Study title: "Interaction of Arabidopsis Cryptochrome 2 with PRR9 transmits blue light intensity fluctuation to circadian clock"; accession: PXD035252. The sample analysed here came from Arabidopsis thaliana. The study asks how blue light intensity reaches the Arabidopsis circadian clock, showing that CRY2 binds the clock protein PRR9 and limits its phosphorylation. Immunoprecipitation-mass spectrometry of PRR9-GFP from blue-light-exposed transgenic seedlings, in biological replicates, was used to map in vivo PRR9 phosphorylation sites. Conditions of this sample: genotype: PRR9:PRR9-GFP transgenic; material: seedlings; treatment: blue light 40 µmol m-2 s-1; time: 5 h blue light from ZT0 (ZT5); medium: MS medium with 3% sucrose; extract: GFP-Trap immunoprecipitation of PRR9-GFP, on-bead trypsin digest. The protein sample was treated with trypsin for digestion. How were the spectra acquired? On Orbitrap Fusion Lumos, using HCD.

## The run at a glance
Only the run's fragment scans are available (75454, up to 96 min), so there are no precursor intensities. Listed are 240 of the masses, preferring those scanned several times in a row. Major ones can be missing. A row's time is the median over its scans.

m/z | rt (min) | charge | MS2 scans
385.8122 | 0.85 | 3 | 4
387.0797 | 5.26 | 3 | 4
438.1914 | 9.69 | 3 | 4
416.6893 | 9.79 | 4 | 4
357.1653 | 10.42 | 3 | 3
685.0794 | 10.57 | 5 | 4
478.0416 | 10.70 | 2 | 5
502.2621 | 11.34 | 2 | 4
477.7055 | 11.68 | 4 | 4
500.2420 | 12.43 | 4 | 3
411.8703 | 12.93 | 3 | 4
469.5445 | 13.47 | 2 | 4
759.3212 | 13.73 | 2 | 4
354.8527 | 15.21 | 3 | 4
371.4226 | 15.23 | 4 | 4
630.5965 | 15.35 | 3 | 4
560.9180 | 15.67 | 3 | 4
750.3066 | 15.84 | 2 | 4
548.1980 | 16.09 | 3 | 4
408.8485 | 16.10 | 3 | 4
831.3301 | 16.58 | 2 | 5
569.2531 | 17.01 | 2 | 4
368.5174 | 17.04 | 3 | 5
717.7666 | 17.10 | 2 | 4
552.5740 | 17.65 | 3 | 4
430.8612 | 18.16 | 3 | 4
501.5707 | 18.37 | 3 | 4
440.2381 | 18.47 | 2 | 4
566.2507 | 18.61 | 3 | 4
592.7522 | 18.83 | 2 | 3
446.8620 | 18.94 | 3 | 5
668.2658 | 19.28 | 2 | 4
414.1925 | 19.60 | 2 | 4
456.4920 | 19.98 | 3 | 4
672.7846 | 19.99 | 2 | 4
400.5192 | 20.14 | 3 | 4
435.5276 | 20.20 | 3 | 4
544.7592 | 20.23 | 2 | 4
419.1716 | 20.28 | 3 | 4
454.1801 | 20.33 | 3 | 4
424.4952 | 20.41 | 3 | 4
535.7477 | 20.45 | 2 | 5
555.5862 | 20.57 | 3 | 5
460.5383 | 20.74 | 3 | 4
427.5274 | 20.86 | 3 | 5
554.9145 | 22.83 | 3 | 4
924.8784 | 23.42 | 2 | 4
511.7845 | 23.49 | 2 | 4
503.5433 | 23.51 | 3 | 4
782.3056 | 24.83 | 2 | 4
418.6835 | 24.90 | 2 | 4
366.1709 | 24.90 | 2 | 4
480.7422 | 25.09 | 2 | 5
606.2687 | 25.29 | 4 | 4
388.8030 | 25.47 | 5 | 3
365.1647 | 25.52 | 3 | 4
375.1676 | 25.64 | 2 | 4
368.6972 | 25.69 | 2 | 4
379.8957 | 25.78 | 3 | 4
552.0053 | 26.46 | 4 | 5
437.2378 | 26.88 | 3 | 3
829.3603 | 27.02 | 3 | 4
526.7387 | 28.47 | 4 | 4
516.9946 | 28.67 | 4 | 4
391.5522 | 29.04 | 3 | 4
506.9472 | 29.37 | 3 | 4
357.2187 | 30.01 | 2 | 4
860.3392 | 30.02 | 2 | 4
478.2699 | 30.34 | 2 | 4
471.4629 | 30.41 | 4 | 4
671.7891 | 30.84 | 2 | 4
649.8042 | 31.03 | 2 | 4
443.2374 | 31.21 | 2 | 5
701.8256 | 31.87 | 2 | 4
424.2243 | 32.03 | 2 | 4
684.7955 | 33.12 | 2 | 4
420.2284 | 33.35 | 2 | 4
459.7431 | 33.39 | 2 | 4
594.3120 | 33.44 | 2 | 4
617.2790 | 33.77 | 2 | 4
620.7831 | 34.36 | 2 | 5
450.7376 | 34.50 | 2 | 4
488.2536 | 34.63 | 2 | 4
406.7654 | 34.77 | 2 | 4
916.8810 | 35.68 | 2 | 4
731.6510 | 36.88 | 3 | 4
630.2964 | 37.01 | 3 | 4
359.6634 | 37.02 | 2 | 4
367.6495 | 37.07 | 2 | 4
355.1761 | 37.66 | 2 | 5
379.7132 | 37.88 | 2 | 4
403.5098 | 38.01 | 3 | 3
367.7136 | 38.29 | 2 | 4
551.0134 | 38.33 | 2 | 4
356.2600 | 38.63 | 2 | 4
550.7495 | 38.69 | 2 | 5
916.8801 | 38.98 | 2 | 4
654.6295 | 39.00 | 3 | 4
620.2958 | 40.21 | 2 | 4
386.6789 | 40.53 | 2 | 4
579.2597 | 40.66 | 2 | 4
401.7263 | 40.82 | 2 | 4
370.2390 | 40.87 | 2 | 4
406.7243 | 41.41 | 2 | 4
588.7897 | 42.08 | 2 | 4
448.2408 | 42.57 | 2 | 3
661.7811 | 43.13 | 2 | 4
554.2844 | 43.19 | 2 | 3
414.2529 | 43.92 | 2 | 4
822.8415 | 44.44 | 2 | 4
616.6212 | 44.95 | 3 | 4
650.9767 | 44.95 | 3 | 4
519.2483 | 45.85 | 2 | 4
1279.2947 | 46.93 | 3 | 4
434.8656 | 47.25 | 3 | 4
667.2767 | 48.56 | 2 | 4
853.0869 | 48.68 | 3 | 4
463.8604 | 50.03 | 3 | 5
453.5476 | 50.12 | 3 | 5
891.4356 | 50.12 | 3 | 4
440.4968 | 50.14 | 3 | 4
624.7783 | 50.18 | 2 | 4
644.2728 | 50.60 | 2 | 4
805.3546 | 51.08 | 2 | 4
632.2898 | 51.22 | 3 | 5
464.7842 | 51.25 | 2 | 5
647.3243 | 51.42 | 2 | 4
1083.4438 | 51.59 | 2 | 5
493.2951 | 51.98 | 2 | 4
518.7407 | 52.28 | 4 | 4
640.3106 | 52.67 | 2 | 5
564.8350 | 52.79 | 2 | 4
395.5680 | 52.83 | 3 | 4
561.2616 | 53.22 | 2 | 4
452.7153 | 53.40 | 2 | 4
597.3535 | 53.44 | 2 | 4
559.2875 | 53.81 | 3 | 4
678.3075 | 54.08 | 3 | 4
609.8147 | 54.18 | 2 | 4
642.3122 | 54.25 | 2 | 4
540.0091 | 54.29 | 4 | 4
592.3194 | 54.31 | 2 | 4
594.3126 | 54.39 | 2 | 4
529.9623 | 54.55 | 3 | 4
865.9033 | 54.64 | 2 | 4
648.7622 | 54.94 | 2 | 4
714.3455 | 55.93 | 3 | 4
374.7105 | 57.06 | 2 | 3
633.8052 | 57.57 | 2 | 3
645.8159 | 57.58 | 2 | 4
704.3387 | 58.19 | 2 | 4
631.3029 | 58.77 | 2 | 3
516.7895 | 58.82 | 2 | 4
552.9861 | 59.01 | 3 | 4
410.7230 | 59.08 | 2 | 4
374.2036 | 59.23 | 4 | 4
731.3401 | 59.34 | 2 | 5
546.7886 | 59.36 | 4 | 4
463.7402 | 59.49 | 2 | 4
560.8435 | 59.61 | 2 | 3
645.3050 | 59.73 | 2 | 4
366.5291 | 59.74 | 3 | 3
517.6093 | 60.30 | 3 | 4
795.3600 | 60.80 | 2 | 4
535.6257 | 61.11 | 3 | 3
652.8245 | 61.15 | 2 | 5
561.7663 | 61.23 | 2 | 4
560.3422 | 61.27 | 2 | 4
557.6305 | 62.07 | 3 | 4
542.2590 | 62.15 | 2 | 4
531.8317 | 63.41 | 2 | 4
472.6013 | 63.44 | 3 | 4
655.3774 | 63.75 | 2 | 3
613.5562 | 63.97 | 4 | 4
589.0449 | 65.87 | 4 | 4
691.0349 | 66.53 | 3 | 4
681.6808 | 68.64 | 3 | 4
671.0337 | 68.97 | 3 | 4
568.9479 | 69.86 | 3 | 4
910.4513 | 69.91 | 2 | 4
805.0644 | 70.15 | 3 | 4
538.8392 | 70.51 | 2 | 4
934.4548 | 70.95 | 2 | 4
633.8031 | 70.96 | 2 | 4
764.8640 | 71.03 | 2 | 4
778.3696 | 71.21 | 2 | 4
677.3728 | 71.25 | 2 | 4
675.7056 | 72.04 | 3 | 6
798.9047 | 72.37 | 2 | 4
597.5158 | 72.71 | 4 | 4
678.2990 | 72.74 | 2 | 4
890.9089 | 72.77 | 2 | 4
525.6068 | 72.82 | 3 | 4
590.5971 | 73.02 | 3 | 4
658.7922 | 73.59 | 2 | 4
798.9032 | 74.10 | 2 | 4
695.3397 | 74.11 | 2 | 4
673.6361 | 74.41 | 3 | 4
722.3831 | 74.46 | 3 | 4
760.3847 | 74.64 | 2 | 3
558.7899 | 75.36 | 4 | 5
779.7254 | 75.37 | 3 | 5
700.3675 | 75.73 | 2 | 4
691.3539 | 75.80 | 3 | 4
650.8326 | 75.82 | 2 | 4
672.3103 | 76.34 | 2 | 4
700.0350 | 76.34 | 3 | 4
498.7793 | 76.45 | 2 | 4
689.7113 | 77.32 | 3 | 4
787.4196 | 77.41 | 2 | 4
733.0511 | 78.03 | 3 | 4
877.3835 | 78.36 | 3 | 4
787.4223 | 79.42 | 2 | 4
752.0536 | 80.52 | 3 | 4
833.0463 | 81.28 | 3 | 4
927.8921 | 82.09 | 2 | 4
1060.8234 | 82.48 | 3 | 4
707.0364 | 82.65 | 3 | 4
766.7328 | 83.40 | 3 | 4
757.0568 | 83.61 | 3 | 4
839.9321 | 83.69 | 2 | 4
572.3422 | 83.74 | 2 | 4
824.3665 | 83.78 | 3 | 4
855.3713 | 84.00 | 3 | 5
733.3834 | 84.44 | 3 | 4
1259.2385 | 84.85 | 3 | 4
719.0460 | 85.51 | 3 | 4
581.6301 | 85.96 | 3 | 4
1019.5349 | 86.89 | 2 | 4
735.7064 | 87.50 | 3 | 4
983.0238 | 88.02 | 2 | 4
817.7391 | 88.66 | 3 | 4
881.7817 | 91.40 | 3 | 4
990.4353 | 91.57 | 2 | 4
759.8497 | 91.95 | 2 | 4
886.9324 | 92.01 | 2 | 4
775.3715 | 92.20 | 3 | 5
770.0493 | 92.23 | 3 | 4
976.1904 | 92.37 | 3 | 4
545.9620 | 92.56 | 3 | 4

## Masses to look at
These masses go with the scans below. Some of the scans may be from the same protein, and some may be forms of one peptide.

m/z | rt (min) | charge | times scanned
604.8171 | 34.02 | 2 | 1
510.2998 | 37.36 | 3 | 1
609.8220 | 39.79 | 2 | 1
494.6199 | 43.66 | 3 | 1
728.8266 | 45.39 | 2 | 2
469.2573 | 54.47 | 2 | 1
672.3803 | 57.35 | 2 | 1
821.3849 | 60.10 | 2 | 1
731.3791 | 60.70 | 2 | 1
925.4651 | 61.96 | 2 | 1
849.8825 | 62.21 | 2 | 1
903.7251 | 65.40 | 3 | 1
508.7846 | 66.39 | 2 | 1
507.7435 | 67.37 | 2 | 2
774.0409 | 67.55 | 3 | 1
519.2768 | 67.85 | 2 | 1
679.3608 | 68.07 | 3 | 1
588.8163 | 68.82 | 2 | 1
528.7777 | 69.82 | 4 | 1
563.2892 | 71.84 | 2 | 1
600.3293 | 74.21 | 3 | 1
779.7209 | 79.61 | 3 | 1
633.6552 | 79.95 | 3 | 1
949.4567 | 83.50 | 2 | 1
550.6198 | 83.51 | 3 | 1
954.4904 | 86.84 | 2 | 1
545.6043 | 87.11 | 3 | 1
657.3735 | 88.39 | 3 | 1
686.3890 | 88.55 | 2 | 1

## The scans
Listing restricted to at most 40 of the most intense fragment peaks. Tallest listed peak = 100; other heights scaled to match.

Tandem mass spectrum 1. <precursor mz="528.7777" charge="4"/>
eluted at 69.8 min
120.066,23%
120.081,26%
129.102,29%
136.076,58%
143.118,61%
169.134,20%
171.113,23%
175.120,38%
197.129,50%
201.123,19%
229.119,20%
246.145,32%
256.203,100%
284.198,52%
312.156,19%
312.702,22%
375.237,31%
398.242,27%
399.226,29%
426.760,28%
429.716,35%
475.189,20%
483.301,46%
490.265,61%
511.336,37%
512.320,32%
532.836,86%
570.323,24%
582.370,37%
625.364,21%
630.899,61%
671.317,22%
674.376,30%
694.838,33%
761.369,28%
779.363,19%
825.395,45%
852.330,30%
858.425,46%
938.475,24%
Candidate: YGSHDYEPVVLIDRPVPR [90%]
Source protein: Probable alpha,alpha-trehalose-phosphate synthase [UDP-forming] 10 (TPS10, O80738)
Identified fragments:
y9^2+	532.836
y11^2+	630.899
Y immonium	136.076
y8^2+	483.301
y1	175.120
y10^2+	582.370
b7	852.330
y7^2+	426.760
y5^2+	312.702
b8^2+	475.189

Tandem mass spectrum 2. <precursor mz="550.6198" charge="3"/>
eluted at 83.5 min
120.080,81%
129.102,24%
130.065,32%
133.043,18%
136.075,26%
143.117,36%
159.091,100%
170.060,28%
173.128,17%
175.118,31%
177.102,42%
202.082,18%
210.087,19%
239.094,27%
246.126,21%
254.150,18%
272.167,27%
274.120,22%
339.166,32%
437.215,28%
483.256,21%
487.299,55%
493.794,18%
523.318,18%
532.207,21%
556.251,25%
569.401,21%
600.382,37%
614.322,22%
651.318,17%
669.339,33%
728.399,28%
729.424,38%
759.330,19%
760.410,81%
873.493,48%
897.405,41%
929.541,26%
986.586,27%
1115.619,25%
Candidate: WSNFELLC[Carbamidomethyl]ISKPR [99%]
Source protein: Septum site-determining protein minD homolog, chloroplastic (MIND1, Q9MBA2)
Identified fragments:
W immonium	159.091
F immonium	120.080
y6	760.410
y4	487.299
y7	873.493
y5	600.382
y1	175.118
y8	986.586
y2	272.167
y9	1115.619
b2	274.120
a2	246.126
C(cam) immonium	133.043
y8^2+	493.794
SN internal	202.082

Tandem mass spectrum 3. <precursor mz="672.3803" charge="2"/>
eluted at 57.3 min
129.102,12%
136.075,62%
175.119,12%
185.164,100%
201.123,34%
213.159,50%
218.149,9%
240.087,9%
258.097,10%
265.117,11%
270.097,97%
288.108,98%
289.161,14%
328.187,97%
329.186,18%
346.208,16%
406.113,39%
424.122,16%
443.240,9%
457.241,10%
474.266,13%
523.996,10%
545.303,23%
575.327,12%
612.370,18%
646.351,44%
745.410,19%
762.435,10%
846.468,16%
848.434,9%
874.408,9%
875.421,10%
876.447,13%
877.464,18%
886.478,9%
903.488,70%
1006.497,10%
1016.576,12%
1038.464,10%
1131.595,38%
Candidate: LVDIGTVTAQQAK [99%]
Source protein: NADH dehydrogenase [ubiquinone] iron-sulfur protein 2 (NAD7, P93306)
Identified fragments:
a2	185.164
b3	328.187
y9	903.488
b2	213.159
y6	646.351
y11	1131.595
y2-17	201.123
y5	545.303
y8	846.468
y3	346.208
y4	474.266
y10	1016.576
y1-18	129.102
y4-17	457.241
y9-18^2+	443.240
y2	218.149

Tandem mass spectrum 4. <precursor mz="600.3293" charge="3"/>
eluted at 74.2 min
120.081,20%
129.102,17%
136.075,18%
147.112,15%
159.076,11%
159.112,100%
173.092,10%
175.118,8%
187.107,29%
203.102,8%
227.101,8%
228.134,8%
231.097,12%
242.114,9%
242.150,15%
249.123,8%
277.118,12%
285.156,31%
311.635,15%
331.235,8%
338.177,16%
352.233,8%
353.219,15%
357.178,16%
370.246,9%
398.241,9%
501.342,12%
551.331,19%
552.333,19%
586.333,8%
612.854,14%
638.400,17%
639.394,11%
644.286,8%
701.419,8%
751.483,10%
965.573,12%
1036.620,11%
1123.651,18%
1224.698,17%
Candidate: SVSATETSADVLHGIAIK [90%]
Source protein: RNA polymerase II C-terminal domain phosphatase-like 1 (CPL1, Q5YDB6)
Identified fragments:
a2	159.112
b2	187.107
y11	1123.651
y6	638.400
y1-18	129.102
y12	1224.698
y1	147.112
GIA internal	242.150
y12^2+	612.854
TE internal	231.097
y9	965.573
y5	501.342
SA internal	159.076
y10	1036.620
AT internal	173.092
y7	751.483
TE-28 internal	203.102
y3	331.235

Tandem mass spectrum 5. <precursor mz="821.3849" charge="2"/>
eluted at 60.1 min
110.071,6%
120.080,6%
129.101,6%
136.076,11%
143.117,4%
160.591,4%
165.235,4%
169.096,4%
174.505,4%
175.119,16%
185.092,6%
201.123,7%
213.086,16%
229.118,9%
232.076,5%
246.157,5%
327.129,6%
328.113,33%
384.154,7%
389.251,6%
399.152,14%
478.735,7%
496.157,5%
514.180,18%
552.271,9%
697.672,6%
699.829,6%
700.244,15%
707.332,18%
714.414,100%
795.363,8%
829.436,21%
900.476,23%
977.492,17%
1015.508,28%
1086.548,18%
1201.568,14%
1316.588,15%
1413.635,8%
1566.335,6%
Candidate: IDPDDADADPVETIR [99%]
Source protein: ABC transporter B family member 19 (ABCB19, Q9LJX0)
Identified fragments:
y6	714.414
DPD internal	328.113
y9	1015.508
y8	900.476
y7	829.436
PDDAD internal	514.180
y10	1086.548
y13^2+	707.332
DP internal	213.086
y1	175.119
y12	1316.588
y11	1201.568
PDDA internal	399.152
b2	229.118
y13	1413.635
a2	201.123
DP-28 internal	185.092
y3	389.251

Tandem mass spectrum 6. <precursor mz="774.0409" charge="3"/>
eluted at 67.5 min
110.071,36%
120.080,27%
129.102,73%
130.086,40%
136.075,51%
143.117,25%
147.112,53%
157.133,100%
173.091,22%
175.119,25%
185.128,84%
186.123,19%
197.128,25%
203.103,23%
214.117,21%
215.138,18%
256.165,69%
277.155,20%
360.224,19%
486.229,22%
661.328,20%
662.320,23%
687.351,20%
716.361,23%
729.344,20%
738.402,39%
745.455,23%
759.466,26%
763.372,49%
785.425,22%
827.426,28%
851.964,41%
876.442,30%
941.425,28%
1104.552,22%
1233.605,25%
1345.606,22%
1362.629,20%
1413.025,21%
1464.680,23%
Candidate: AIAIASGSGETEEEDDLEDLKK [90%]
Source protein: Ubiquitin-like modifier-activating enzyme 5 (At1g05350, O23034)
Identified fragments:
a2	157.133
b2	185.128
y1-18	129.102
b3	256.165
y1	147.112
y1-17	130.086
y10	1233.605
y6	745.455
y9	1104.552
b14	1345.606
y11	1362.629

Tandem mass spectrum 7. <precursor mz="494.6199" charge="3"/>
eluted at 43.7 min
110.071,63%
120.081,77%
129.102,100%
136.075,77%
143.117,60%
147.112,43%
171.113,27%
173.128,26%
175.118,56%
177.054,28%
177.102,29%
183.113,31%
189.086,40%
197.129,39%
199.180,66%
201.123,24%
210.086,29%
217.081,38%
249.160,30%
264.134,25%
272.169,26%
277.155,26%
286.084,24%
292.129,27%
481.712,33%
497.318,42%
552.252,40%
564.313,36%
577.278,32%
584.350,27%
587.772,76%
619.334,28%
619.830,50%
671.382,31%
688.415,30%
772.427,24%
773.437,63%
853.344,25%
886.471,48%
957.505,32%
Candidate: LLQGLANTSSPKPR [99%]
Source protein: Probable alpha,alpha-trehalose-phosphate synthase [UDP-forming] 10 (TPS10, O80738)
Identified fragments:
a2	199.180
y1	175.118
y12-17^2+	619.830
y8	886.471
y4	497.318
y11^2+	564.313
y9	957.505
y6	671.382
y4^2+	249.160
y12-18^2+	619.334
y5	584.350
y2	272.169
y7	772.427

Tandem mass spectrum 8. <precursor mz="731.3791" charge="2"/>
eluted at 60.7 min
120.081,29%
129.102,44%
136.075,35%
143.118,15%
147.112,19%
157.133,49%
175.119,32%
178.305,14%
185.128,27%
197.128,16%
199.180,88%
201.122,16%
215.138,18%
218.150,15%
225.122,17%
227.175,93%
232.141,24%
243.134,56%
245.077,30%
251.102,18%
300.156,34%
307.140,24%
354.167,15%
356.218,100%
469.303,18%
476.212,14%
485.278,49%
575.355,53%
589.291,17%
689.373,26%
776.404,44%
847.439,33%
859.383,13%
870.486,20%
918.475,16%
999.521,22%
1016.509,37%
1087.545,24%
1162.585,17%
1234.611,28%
Candidate: ALDYESAHPFIAK [90%]
Source protein: Probable pectinesterase 68 (PME68, Q8LPF3)
Identified fragments:
y5	575.355
a2	157.133
y1-18	129.102
Y immonium	136.075
b3	300.156
F immonium	120.081
b2	185.128
y9	999.521
y8	870.486
y1	147.112
y10	1162.585
y2-17	201.122
y2	218.150

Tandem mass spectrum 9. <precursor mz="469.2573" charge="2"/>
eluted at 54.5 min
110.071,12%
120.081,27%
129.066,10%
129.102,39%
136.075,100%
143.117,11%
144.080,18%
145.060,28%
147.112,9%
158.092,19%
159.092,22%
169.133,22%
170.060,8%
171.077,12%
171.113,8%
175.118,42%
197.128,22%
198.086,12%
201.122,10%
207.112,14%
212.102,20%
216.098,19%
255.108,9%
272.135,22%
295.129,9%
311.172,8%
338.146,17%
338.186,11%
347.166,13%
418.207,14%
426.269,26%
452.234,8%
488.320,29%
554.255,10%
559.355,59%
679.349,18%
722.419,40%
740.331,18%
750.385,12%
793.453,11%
Candidate: SGAYASLIR [99%]
Source protein: ABC transporter B family member 19 (ABCB19, Q9LJX0)
Identified fragments:
Y immonium	136.075
y5	559.355
y1	175.118
y6	722.419
y4	488.320
b2	145.060
y1-17	158.092
b3	216.098
b3-18	198.086
y7	793.453
GA internal	129.066
SL internal	201.122

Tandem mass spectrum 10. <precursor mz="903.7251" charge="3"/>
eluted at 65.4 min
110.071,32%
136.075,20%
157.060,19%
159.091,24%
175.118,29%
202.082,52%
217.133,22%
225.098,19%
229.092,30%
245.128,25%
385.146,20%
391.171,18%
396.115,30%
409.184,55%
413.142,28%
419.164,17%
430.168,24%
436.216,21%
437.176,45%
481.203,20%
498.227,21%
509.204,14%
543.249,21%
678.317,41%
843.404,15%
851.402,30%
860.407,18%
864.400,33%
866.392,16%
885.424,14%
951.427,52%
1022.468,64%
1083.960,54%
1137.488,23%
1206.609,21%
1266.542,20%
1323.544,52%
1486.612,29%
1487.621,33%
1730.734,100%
Candidate: SNNNLPDSHPFYGEDASWNQSSSR [99%]
Source protein: RNA polymerase II C-terminal domain phosphatase-like 1 (CPL1, Q5YDB6)
Identified fragments:
y15	1730.734
y9	1022.468
y19^2+	1083.960
y8	951.427
b2	202.082
y12	1323.544
PDSH internal	437.176
y6	678.317
y13 isotope	1487.621
y7	864.400
H immonium	110.071
NN internal	229.092
y13	1486.612
y1	175.118
b4-17	413.142
y2-17	245.128
W immonium	159.091
b4	430.168
y10	1137.488
b5	543.249
y4	436.216
b9-18^2+	481.203
y11	1266.542
Y immonium	136.075
SH internal	225.098

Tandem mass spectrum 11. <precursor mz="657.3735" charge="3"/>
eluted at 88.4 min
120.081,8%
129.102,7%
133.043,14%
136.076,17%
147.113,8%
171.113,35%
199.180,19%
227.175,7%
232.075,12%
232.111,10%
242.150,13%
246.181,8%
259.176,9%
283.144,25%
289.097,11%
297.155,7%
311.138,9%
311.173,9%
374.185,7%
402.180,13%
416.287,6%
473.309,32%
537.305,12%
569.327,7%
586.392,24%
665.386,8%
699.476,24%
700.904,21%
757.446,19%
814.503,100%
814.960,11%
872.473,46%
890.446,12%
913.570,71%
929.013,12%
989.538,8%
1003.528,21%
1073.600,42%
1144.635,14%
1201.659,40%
Candidate: LLDDLAALRPTVFSSVPR [90%]
Source protein: Long chain acyl-CoA synthetase 6, peroxisomal (LACS6, Q8LPS1)
Identified fragments:
y16^2+	872.473
y13^2+	700.904
a2	199.180
y14^2+	757.446
y17^2+	929.013
y15^2+	814.960
y9	989.538
y12^2+	665.386
F immonium	120.081
b2	227.175
Probably mixed in: LGAC[Carbamidomethyl]VDLLGGLVK, charge 2, m/z 657.88; its peaks: y1 147.113, b2 171.113, b3 242.150, y2 246.181, b4 402.180, y4 416.287, y5 473.309, y6 586.392, y7 699.476, y8 814.503, y9 913.570, y10 1073.600, y11 1144.635, y12 1201.659

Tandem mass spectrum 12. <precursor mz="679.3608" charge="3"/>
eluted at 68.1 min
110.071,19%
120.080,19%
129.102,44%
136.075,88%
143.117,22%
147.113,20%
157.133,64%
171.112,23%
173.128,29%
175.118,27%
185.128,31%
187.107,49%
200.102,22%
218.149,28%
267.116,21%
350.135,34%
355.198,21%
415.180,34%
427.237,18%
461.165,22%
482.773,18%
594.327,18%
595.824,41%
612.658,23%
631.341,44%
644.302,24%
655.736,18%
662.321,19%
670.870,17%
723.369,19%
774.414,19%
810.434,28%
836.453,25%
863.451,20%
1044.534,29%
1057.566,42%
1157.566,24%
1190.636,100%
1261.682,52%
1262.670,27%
Candidate: LAQGEYIAPEKIENVYAK [99%]
Source protein: Long chain acyl-CoA synthetase 6, peroxisomal (LACS6, Q8LPS1)
Identified fragments:
y10	1190.636
Y immonium	136.075
a2	157.133
y11	1261.682
y1-18	129.102
y11^2+	631.341
y10^2+	595.824
GEY internal	350.135
b2	185.128
y2	218.149
y7	836.453
b6-18	644.302
AQ internal	200.102
PEK internal	355.198
y1	147.113
b6	662.321
y6	723.369
y8^2+	482.773
y5	594.327

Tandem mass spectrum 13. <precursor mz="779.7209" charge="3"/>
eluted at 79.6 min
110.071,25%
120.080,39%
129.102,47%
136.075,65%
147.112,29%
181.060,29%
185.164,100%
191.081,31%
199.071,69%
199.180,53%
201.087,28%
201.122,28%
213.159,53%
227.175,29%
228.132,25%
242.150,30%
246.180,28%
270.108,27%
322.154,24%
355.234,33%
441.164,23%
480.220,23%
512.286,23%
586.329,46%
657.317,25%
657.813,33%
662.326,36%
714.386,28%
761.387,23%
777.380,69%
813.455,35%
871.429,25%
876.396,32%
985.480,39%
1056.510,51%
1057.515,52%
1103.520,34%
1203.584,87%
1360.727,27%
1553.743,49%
Candidate: LVEEEALPAEQADEFKEYVK [90%]
Source protein: Protein HEAT INTOLERANT 4 (HIT4, A2RVJ8)
Identified fragments:
a2	185.164
y13^2+	777.380
Y immonium	136.075
b2	213.159
y8	1057.515
y13	1553.743
y1-18	129.102
F immonium	120.080
y6	813.455
y19-18^2+	1103.520
y1	147.112
y2	246.180

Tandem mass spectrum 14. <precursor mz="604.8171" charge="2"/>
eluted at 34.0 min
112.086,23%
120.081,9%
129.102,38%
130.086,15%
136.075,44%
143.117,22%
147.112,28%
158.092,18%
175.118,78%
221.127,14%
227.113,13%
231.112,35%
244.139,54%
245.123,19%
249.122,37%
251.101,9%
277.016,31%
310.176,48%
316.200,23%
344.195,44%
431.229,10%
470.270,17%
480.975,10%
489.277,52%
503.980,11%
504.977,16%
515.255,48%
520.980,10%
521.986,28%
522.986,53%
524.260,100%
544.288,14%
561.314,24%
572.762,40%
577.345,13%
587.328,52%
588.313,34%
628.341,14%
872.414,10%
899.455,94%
Candidate: VRVDGTVGDYK [90%]
Source protein: Long chain acyl-CoA synthetase 6, peroxisomal (LACS6, Q8LPS1)
Identified fragments:
b9	899.455
y2	310.176
Y immonium	136.075
y1-18	129.102
y1	147.112
R-17 immonium	112.086
b4	470.270
y1-17	130.086
b6	628.341

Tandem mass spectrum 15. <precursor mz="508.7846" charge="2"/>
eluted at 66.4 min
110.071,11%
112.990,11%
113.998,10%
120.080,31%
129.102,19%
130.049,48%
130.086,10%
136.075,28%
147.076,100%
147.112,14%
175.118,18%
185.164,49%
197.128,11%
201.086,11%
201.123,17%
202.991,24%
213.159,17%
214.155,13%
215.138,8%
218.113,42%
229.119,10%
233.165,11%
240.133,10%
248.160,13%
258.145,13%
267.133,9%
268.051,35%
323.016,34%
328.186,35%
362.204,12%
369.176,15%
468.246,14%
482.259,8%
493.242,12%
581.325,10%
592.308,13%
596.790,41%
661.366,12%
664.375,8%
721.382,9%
Against scan 3, this peptide measures about 327.19 Da lighter. Shared peaks include scan 3's b2 and b3. Moved by the same mass: scan 3's y4 to 147.076 (y1 here), y5 to 218.113 (y2 here).
Candidate: LVDIGTVTAQ [60%]
Source protein: NADH dehydrogenase [ubiquinone] iron-sulfur protein 2 (NAD7, P93306), if the peptide is right
Identified fragments:
y1	147.076
a2	185.164
y1-17	130.049
y2	218.113
b3	328.186
b2	213.159
GTV internal	258.145
y2-17	201.086
b6-18	581.325
GTV-18 internal	240.133

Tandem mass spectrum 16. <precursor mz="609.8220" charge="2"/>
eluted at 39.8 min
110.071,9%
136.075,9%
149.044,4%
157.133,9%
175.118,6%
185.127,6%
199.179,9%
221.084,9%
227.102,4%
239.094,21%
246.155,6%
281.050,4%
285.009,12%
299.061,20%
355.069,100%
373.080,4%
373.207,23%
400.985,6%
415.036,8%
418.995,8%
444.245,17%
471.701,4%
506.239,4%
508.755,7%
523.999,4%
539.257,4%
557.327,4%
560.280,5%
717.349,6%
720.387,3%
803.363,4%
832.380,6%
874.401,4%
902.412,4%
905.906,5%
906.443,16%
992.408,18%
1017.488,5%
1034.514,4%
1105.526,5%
Compared with scan 12, the neutral mass is about 817.43 Da lighter. The peaks in common include scan 12's b2. Shifted by that mass: that scan's y10 to 373.207 (y3 here), y11 to 444.245 (y4 here).
Candidate: LAQGEYIAPEK [99%]
Source protein: Long chain acyl-CoA synthetase 6, peroxisomal (LACS6, Q8LPS1) (or a close relative)
Identified fragments:
y3	373.207
y4	444.245
y8	906.443
Y immonium	136.075
a2	157.133
y9-18^2+	508.755
b2	185.127
y9-17	1017.488
y5	557.327
y9	1034.514
y6	720.387

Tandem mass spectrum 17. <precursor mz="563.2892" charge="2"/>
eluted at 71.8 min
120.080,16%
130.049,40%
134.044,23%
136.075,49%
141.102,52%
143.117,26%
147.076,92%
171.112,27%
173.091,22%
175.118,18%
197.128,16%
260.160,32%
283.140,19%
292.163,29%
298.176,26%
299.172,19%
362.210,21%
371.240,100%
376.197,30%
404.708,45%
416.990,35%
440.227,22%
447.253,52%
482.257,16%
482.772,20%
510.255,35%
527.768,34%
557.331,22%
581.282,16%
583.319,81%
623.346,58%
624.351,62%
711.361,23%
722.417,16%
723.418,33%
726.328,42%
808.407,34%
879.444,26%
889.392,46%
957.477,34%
Candidate: APGFAHLQGLD [75%]
Source protein: NADH dehydrogenase [ubiquinone] iron-sulfur protein 2 (NAD7, P93306), if the peptide is right
Identified fragments:
a2	141.102
y10^2+	527.768
y9	957.477
b9	879.444
y1	134.044
b9^2+	440.227
F immonium	120.080
b6	581.282

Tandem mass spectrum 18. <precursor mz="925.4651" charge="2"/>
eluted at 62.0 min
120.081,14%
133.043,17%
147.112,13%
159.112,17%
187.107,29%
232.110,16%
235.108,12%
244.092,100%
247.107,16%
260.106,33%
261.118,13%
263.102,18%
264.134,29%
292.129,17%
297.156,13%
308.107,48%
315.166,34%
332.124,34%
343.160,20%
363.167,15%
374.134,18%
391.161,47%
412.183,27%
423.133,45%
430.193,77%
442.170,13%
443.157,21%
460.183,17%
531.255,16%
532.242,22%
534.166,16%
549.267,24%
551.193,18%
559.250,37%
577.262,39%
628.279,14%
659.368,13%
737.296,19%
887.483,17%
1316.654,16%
Candidate: QYIESDQVVENGEVIK [90%]
Source protein: RNA polymerase II C-terminal domain phosphatase-like 1 (CPL1, Q5YDB6)
Identified fragments:
a2	264.134
b2	292.129
y8	887.483
y12	1316.654
y1	147.112
y6	659.368

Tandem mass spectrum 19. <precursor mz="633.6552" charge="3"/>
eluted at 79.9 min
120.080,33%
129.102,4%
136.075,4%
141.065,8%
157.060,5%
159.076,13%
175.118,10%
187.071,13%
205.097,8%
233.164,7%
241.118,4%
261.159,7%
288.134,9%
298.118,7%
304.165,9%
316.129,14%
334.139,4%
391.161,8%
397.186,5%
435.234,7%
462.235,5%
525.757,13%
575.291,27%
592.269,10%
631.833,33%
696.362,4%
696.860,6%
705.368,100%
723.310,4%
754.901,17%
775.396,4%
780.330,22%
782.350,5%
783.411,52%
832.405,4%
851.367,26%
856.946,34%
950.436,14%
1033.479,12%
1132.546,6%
Candidate: GEFGVFLVSNGSNRPYR [95%]
Source protein: NADH dehydrogenase [ubiquinone] iron-sulfur protein 2 (NAD7, P93306)
Identified fragments:
y14^2+	783.411
y15^2+	856.946
y11^2+	631.833
F immonium	120.080
y10^2+	575.291
y13^2+	754.901
b3-18	316.129
b2	187.071
y9^2+	525.757
a2	159.076
y1	175.118
FGV internal	304.165
FG internal	205.097
b4	391.161
y3	435.234
FL internal	261.159
FL-28 internal	233.164
y12-17^2+	696.860
y10-17	1132.546
Y immonium	136.075
y12-18^2+	696.362
y7-17	832.405
b3	334.139

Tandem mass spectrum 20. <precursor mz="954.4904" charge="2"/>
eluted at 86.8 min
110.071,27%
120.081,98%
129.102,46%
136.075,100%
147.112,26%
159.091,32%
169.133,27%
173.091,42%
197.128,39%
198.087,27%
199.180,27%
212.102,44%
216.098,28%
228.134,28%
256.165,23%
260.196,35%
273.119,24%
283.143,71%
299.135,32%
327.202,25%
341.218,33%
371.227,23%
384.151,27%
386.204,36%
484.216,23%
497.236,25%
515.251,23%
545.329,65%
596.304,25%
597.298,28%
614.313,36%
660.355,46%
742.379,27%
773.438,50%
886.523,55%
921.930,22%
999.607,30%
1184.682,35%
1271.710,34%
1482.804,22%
Candidate: FYDPNSGQILLDGVEIK [99%]
Source protein: ABC transporter B family member 19 (ABCB19, Q9LJX0)
Identified fragments:
Y immonium	136.075
F immonium	120.081
a2	283.143
y5	545.329
y8	886.523
y7	773.438
y1-18	129.102
y6	660.355
PN internal	212.102
SGQI internal	386.204
y11	1184.682
y2	260.196
y12	1271.710
PNS internal	299.135
y9	999.607
PNSGQI internal	597.298
y1	147.112
SGQ internal	273.119
PNSGQ internal	484.216
y3-18	371.227
y14	1482.804

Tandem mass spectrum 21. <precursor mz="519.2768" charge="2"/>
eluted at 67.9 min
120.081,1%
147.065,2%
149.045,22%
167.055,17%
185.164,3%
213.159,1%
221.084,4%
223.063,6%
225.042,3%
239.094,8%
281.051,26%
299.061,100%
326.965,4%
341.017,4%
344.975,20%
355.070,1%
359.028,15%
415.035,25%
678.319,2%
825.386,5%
Candidate: VLFC[Carbamidomethyl]EITR [90%]
Source protein: NADH dehydrogenase [ubiquinone] iron-sulfur protein 2 (NAD7, P93306)
Identified fragments:
y6	825.386
a2	185.164
y5	678.319
F immonium	120.081
b2	213.159

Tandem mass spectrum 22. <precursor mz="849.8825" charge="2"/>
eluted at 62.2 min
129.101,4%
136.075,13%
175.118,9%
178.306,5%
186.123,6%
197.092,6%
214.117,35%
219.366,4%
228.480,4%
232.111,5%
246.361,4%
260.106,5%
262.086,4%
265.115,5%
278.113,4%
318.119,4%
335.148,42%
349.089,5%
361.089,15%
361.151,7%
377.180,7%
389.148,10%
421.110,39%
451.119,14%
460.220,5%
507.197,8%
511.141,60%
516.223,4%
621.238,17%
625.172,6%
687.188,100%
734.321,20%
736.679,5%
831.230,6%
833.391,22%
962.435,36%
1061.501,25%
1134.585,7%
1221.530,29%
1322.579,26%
Candidate: VNYTC[Carbamidomethyl]VEVINGDC[Carbamidomethyl]R [99%]
Source protein: Septum site-determining protein minD homolog, chloroplastic (MIND1, Q9MBA2)
Identified fragments:
y2	335.148
y8	962.435
b2	214.117
y10	1221.530
y11	1322.579
y9	1061.501
y7	833.391
y6	734.321
y5	621.238
Y immonium	136.075
C[Carbamidomethyl]VE internal	389.148
y1	175.118
y4	507.197
TC[Carbamidomethyl]V internal	361.151
b3	377.180
b2-17	197.092
a2	186.123
YT internal	265.115
C[Carbamidomethyl]V internal	260.106
b4-18	460.220
C[Carbamidomethyl]V-28 internal	232.111
TC[Carbamidomethyl] internal	262.086
NY internal	278.113
y2-17	318.119

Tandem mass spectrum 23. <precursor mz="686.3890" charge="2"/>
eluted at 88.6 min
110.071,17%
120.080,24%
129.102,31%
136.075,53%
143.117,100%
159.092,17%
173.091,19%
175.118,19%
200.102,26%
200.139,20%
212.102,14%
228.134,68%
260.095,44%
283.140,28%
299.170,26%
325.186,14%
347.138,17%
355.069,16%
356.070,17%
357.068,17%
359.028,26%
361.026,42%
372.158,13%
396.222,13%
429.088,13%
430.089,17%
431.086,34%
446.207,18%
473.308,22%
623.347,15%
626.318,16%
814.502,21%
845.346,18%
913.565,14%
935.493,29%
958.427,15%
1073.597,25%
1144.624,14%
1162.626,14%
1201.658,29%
Candidate: [Carbamidomethyl]-LGAC[Carbamidomethyl]VDLLGGLVK [80%]
Source protein: Bifunctional inhibitor/plant lipid transfer protein/seed storage helical domain-containing protein (AN1_LOCUS7698, A0A654ESF6), if the peptide is right
Identified fragments:
a1	143.117
b2	228.134
y1-18	129.102
y12	1201.658
b3	299.170
y10	1073.597
y5	473.308
y8	814.502
a2	200.139
y9	913.565

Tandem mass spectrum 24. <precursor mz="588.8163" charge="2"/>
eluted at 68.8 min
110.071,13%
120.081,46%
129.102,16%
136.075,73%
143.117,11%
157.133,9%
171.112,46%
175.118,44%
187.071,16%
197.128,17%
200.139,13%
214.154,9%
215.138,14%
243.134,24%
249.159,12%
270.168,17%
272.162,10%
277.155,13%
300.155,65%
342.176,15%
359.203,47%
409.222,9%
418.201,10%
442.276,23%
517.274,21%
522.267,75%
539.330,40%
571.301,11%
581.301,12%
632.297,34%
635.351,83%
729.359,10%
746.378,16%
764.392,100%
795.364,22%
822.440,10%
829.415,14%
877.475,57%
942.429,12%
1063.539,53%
Candidate: LGELEIYPSR [99%]
Source protein: RNA polymerase II C-terminal domain phosphatase-like 1 (CPL1, Q5YDB6)
Identified fragments:
y6	764.392
y5	635.351
y4	522.267
Y immonium	136.075
b3	300.155
y7	877.475
y9	1063.539
y3	359.203
b2	171.112
y1	175.118
EL internal	243.134
GE internal	187.071
y6-18	746.378
y3-17	342.176
EL-28 internal	215.138
IY internal	277.155
IY-28 internal	249.159
a2	143.117
a3	272.162

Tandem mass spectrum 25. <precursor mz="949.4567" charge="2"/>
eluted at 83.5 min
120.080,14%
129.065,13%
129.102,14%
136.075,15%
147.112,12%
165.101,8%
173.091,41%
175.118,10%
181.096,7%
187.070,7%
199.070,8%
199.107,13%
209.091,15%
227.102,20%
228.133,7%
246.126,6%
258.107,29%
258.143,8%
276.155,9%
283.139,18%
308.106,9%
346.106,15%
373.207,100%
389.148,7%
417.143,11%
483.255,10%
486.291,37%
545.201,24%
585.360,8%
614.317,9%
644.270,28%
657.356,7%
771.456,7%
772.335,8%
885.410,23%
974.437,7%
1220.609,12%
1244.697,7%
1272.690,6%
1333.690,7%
Candidate: AGEFC[Carbamidomethyl]LDNGYSVVLPEK [99%]
Source protein: Long chain acyl-CoA synthetase 6, peroxisomal (LACS6, Q8LPS1)
Identified fragments:
y3	373.207
y4	486.291
b3	258.107
y15^2+	885.410
PE internal	227.102
PE-18 internal	209.091
Y immonium	136.075
F immonium	120.080
y1-18	129.102
b2	129.065
PE-28 internal	199.107
y1	147.112
y11	1220.609
FC[Carbamidomethyl] internal	308.106
y2	276.155
y5	585.360
y2-18	258.143
GE internal	187.070
y7	771.456
y12	1333.690
C[Carbamidomethyl]LD internal	389.148

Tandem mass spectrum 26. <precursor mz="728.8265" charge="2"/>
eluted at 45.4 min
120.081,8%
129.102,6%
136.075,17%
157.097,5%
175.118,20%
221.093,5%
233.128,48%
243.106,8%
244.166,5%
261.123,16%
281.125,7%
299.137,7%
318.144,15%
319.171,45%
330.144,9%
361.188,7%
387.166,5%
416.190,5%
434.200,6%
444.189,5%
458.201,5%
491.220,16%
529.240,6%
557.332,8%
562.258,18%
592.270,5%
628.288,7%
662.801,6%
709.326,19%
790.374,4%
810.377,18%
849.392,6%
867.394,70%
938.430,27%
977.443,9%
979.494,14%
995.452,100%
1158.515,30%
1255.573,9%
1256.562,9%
Candidate: GGSPYGAGTFAGDGSR [99%]
Source protein: NAD(P)H dehydrogenase (quinone) FQR1 (FQR1, Q9LSQ5) (or a close relative)
Identified fragments:
y11	995.452
y9	867.394
PY-28 internal	233.128
y3	319.171
y12	1158.515
y10	938.430
y1	175.118
y7	709.326
y8	810.377
y6	562.258
Y immonium	136.075
PY internal	261.123
y5	491.220
PYG internal	318.144
y13	1255.573
y11-18	977.443
F immonium	120.081
y13^2+	628.288
b4-18	281.125
b4	299.137
y9-18	849.392
y4	434.200
y14-18^2+	662.801
y4-18	416.190
b5-18	444.189
YG internal	221.093

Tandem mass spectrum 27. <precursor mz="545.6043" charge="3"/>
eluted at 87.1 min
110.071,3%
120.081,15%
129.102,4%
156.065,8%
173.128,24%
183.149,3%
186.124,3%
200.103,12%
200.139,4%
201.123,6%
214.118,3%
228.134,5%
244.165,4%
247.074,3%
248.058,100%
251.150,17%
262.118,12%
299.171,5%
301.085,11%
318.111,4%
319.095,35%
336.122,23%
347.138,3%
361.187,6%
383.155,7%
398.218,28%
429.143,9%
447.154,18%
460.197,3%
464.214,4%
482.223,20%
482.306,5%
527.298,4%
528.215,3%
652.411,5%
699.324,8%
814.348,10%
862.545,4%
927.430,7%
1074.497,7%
Candidate: SLFNVFLDGTC[Carbamidomethyl]HPK [90%]
Source protein: RNA polymerase II C-terminal domain phosphatase-like 1 (CPL1, Q5YDB6)
Identified fragments:
a2	173.128
F immonium	120.081
y7	814.348
y6	699.324
y8	927.430
y9	1074.497
b2	201.123
y8^2+	464.214
y1-18	129.102
y2	244.165
H immonium	110.071

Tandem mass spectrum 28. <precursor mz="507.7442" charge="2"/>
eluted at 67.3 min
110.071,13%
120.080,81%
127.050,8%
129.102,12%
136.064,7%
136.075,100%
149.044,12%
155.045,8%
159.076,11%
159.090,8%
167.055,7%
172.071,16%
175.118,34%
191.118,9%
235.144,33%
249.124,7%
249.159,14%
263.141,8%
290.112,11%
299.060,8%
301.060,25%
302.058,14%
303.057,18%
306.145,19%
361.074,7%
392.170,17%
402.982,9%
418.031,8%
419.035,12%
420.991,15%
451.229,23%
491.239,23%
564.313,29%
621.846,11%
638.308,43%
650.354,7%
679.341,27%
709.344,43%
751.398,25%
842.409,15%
Candidate: TGFAFVGC[Carbamidomethyl]R [99%]
Source protein: Probable pectinesterase 68 (PME68, Q8LPF3)
Identified fragments:
F immonium	120.080
y6	709.344
y5	638.308
y1	175.118
y4	491.239
b3	306.145
y3	392.170
b2	159.076

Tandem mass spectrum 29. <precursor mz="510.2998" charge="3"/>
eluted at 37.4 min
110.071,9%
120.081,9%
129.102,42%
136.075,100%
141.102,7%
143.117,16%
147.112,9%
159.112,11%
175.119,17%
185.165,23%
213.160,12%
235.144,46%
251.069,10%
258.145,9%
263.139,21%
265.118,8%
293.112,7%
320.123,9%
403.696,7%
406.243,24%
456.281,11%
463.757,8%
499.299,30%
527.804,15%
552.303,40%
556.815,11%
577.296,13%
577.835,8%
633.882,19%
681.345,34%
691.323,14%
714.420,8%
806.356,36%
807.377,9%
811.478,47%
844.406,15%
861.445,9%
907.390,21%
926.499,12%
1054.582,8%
Candidate: YVLVKDPSKPQVR [99%]
Source protein: Eukaryotic translation initiation factor 3 subunit D (TIF3D1, P56820)
Identified fragments:
Y immonium	136.075
y7	811.478
a2	235.144
y4	499.299
y7^2+	406.243
VL-28 internal	185.165
b2	263.139
y11^2+	633.882
y1	175.119
y9^2+	527.804
y8	926.499
VL internal	213.160
LVKD internal	456.281
y6	714.420
y8^2+	463.757

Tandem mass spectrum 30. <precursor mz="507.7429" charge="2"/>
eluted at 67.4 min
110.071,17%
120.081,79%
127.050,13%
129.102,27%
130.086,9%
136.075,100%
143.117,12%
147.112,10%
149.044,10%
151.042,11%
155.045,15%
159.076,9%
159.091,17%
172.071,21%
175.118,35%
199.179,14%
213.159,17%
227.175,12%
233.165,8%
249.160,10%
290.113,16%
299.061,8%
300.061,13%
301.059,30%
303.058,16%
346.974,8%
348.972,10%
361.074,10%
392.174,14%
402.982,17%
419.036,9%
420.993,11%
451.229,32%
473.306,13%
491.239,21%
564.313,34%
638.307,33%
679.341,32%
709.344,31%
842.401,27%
Same precursor as scan 28 and at about the same time. The peaks in common include that scan's b2, y1, y3, y4, y5 and y6.
Candidate: TGFAFVGC[Carbamidomethyl]R [95%]
Source protein: Probable pectinesterase 68 (PME68, Q8LPF3)
Identified fragments:
F immonium	120.081
y1	175.118
y5	638.307
y6	709.344
y4	491.239
y3	392.174
b2	159.076
Probably mixed in: GNYDIFER, charge 2, m/z 507.24; its peaks: b2 172.071, y3 451.229, y4 564.313, y5 679.341, y6 842.401

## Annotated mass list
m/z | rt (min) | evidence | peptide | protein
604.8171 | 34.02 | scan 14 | VRVDGTVGDYK | LACS6
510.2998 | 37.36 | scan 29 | YVLVKDPSKPQVR | TIF3D1
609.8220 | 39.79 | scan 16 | LAQGEYIAPEK | LACS6 (or a close relative)
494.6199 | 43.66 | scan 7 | LLQGLANTSSPKPR | TPS10
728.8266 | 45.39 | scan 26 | GGSPYGAGTFAGDGSR | FQR1 (or a close relative)
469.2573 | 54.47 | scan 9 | SGAYASLIR | ABCB19
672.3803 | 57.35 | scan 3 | LVDIGTVTAQQAK | NAD7
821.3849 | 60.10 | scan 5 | IDPDDADADPVETIR | ABCB19
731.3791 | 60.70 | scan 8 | ALDYESAHPFIAK | PME68
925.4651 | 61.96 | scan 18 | QYIESDQVVENGEVIK | CPL1
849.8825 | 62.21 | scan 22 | VNYTC[Carbamidomethyl]VEVINGDC[Carbamidomethyl]R | MIND1
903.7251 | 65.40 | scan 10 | SNNNLPDSHPFYGEDASWNQSSSR | CPL1
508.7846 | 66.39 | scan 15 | LVDIGTVTAQ (uncertain) | NAD7, if the peptide is right
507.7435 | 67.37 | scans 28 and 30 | TGFAFVGC[Carbamidomethyl]R | PME68
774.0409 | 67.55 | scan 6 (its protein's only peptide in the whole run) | AIAIASGSGETEEEDDLEDLKK | At1g05350 (rests on one peptide)
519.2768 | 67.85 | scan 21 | VLFC[Carbamidomethyl]EITR | NAD7
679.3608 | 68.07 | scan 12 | LAQGEYIAPEKIENVYAK | LACS6
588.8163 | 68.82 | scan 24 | LGELEIYPSR | CPL1
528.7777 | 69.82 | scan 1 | YGSHDYEPVVLIDRPVPR | TPS10
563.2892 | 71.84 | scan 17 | APGFAHLQGLD (uncertain) | NAD7, if the peptide is right
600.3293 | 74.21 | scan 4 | SVSATETSADVLHGIAIK | CPL1
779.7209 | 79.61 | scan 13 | LVEEEALPAEQADEFKEYVK | HIT4
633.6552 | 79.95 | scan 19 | GEFGVFLVSNGSNRPYR | NAD7
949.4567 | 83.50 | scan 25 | AGEFC[Carbamidomethyl]LDNGYSVVLPEK | LACS6
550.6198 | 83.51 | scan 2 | WSNFELLC[Carbamidomethyl]ISKPR | MIND1
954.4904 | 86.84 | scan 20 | FYDPNSGQILLDGVEIK | ABCB19
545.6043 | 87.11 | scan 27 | SLFNVFLDGTC[Carbamidomethyl]HPK | CPL1
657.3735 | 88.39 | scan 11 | LLDDLAALRPTVFSSVPR | LACS6
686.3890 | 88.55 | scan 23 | [Carbamidomethyl]-LGAC[Carbamidomethyl]VDLLGGLVK (uncertain) | Bifunctional inhibitor/plant lipid transfer protein/seed storage helical domain-containing protein (A0A654ESF6), if the peptide is right

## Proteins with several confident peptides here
- Scans 1 and 7: 2 peptides of Probable alpha,alpha-trehalose-phosphate synthase [UDP-forming] 10 (TPS10, O80738). These scans cover residues 404-421 and 835-848 of its 861 residues.
- Scans 2 and 22: 2 peptides of Septum site-determining protein minD homolog, chloroplastic (MIND1, Q9MBA2). These scans cover residues 112-125 and 136-148 of its 326 residues.
- Scans 3, 19 and 21: 3 peptides of NADH dehydrogenase [ubiquinone] iron-sulfur protein 2 (NAD7, P93306). These scans cover residues 103-110, 203-215 and 336-352 of its 394 residues. Scans 15 and 17 may belong here too.
- Scans 4, 10, 18, 24 and 27: 5 peptides of RNA polymerase II C-terminal domain phosphatase-like 1 (CPL1, Q5YDB6). These scans cover residues 16-25, 214-229, 340-353, 686-709 and 720-737 of its 967 residues.
- Scans 5, 9 and 20: 3 peptides of ABC transporter B family member 19 (ABCB19, Q9LJX0). These scans cover residues 416-432, 592-600 and 993-1007 of its 1252 residues.
- Scans 8, 28 and 30: 2 peptides of Probable pectinesterase 68 (PME68, Q8LPF3). These scans cover residues 257-265 and 336-348 of its 362 residues.
- Scans 11, 12, 14, 16 and 25: 5 peptides of Long chain acyl-CoA synthetase 6, peroxisomal (LACS6, Q8LPS1). These scans cover residues 39-55, 107-117, 340-357 and 555-572 of its 701 residues. 1 of the peptides could also come from a close relative.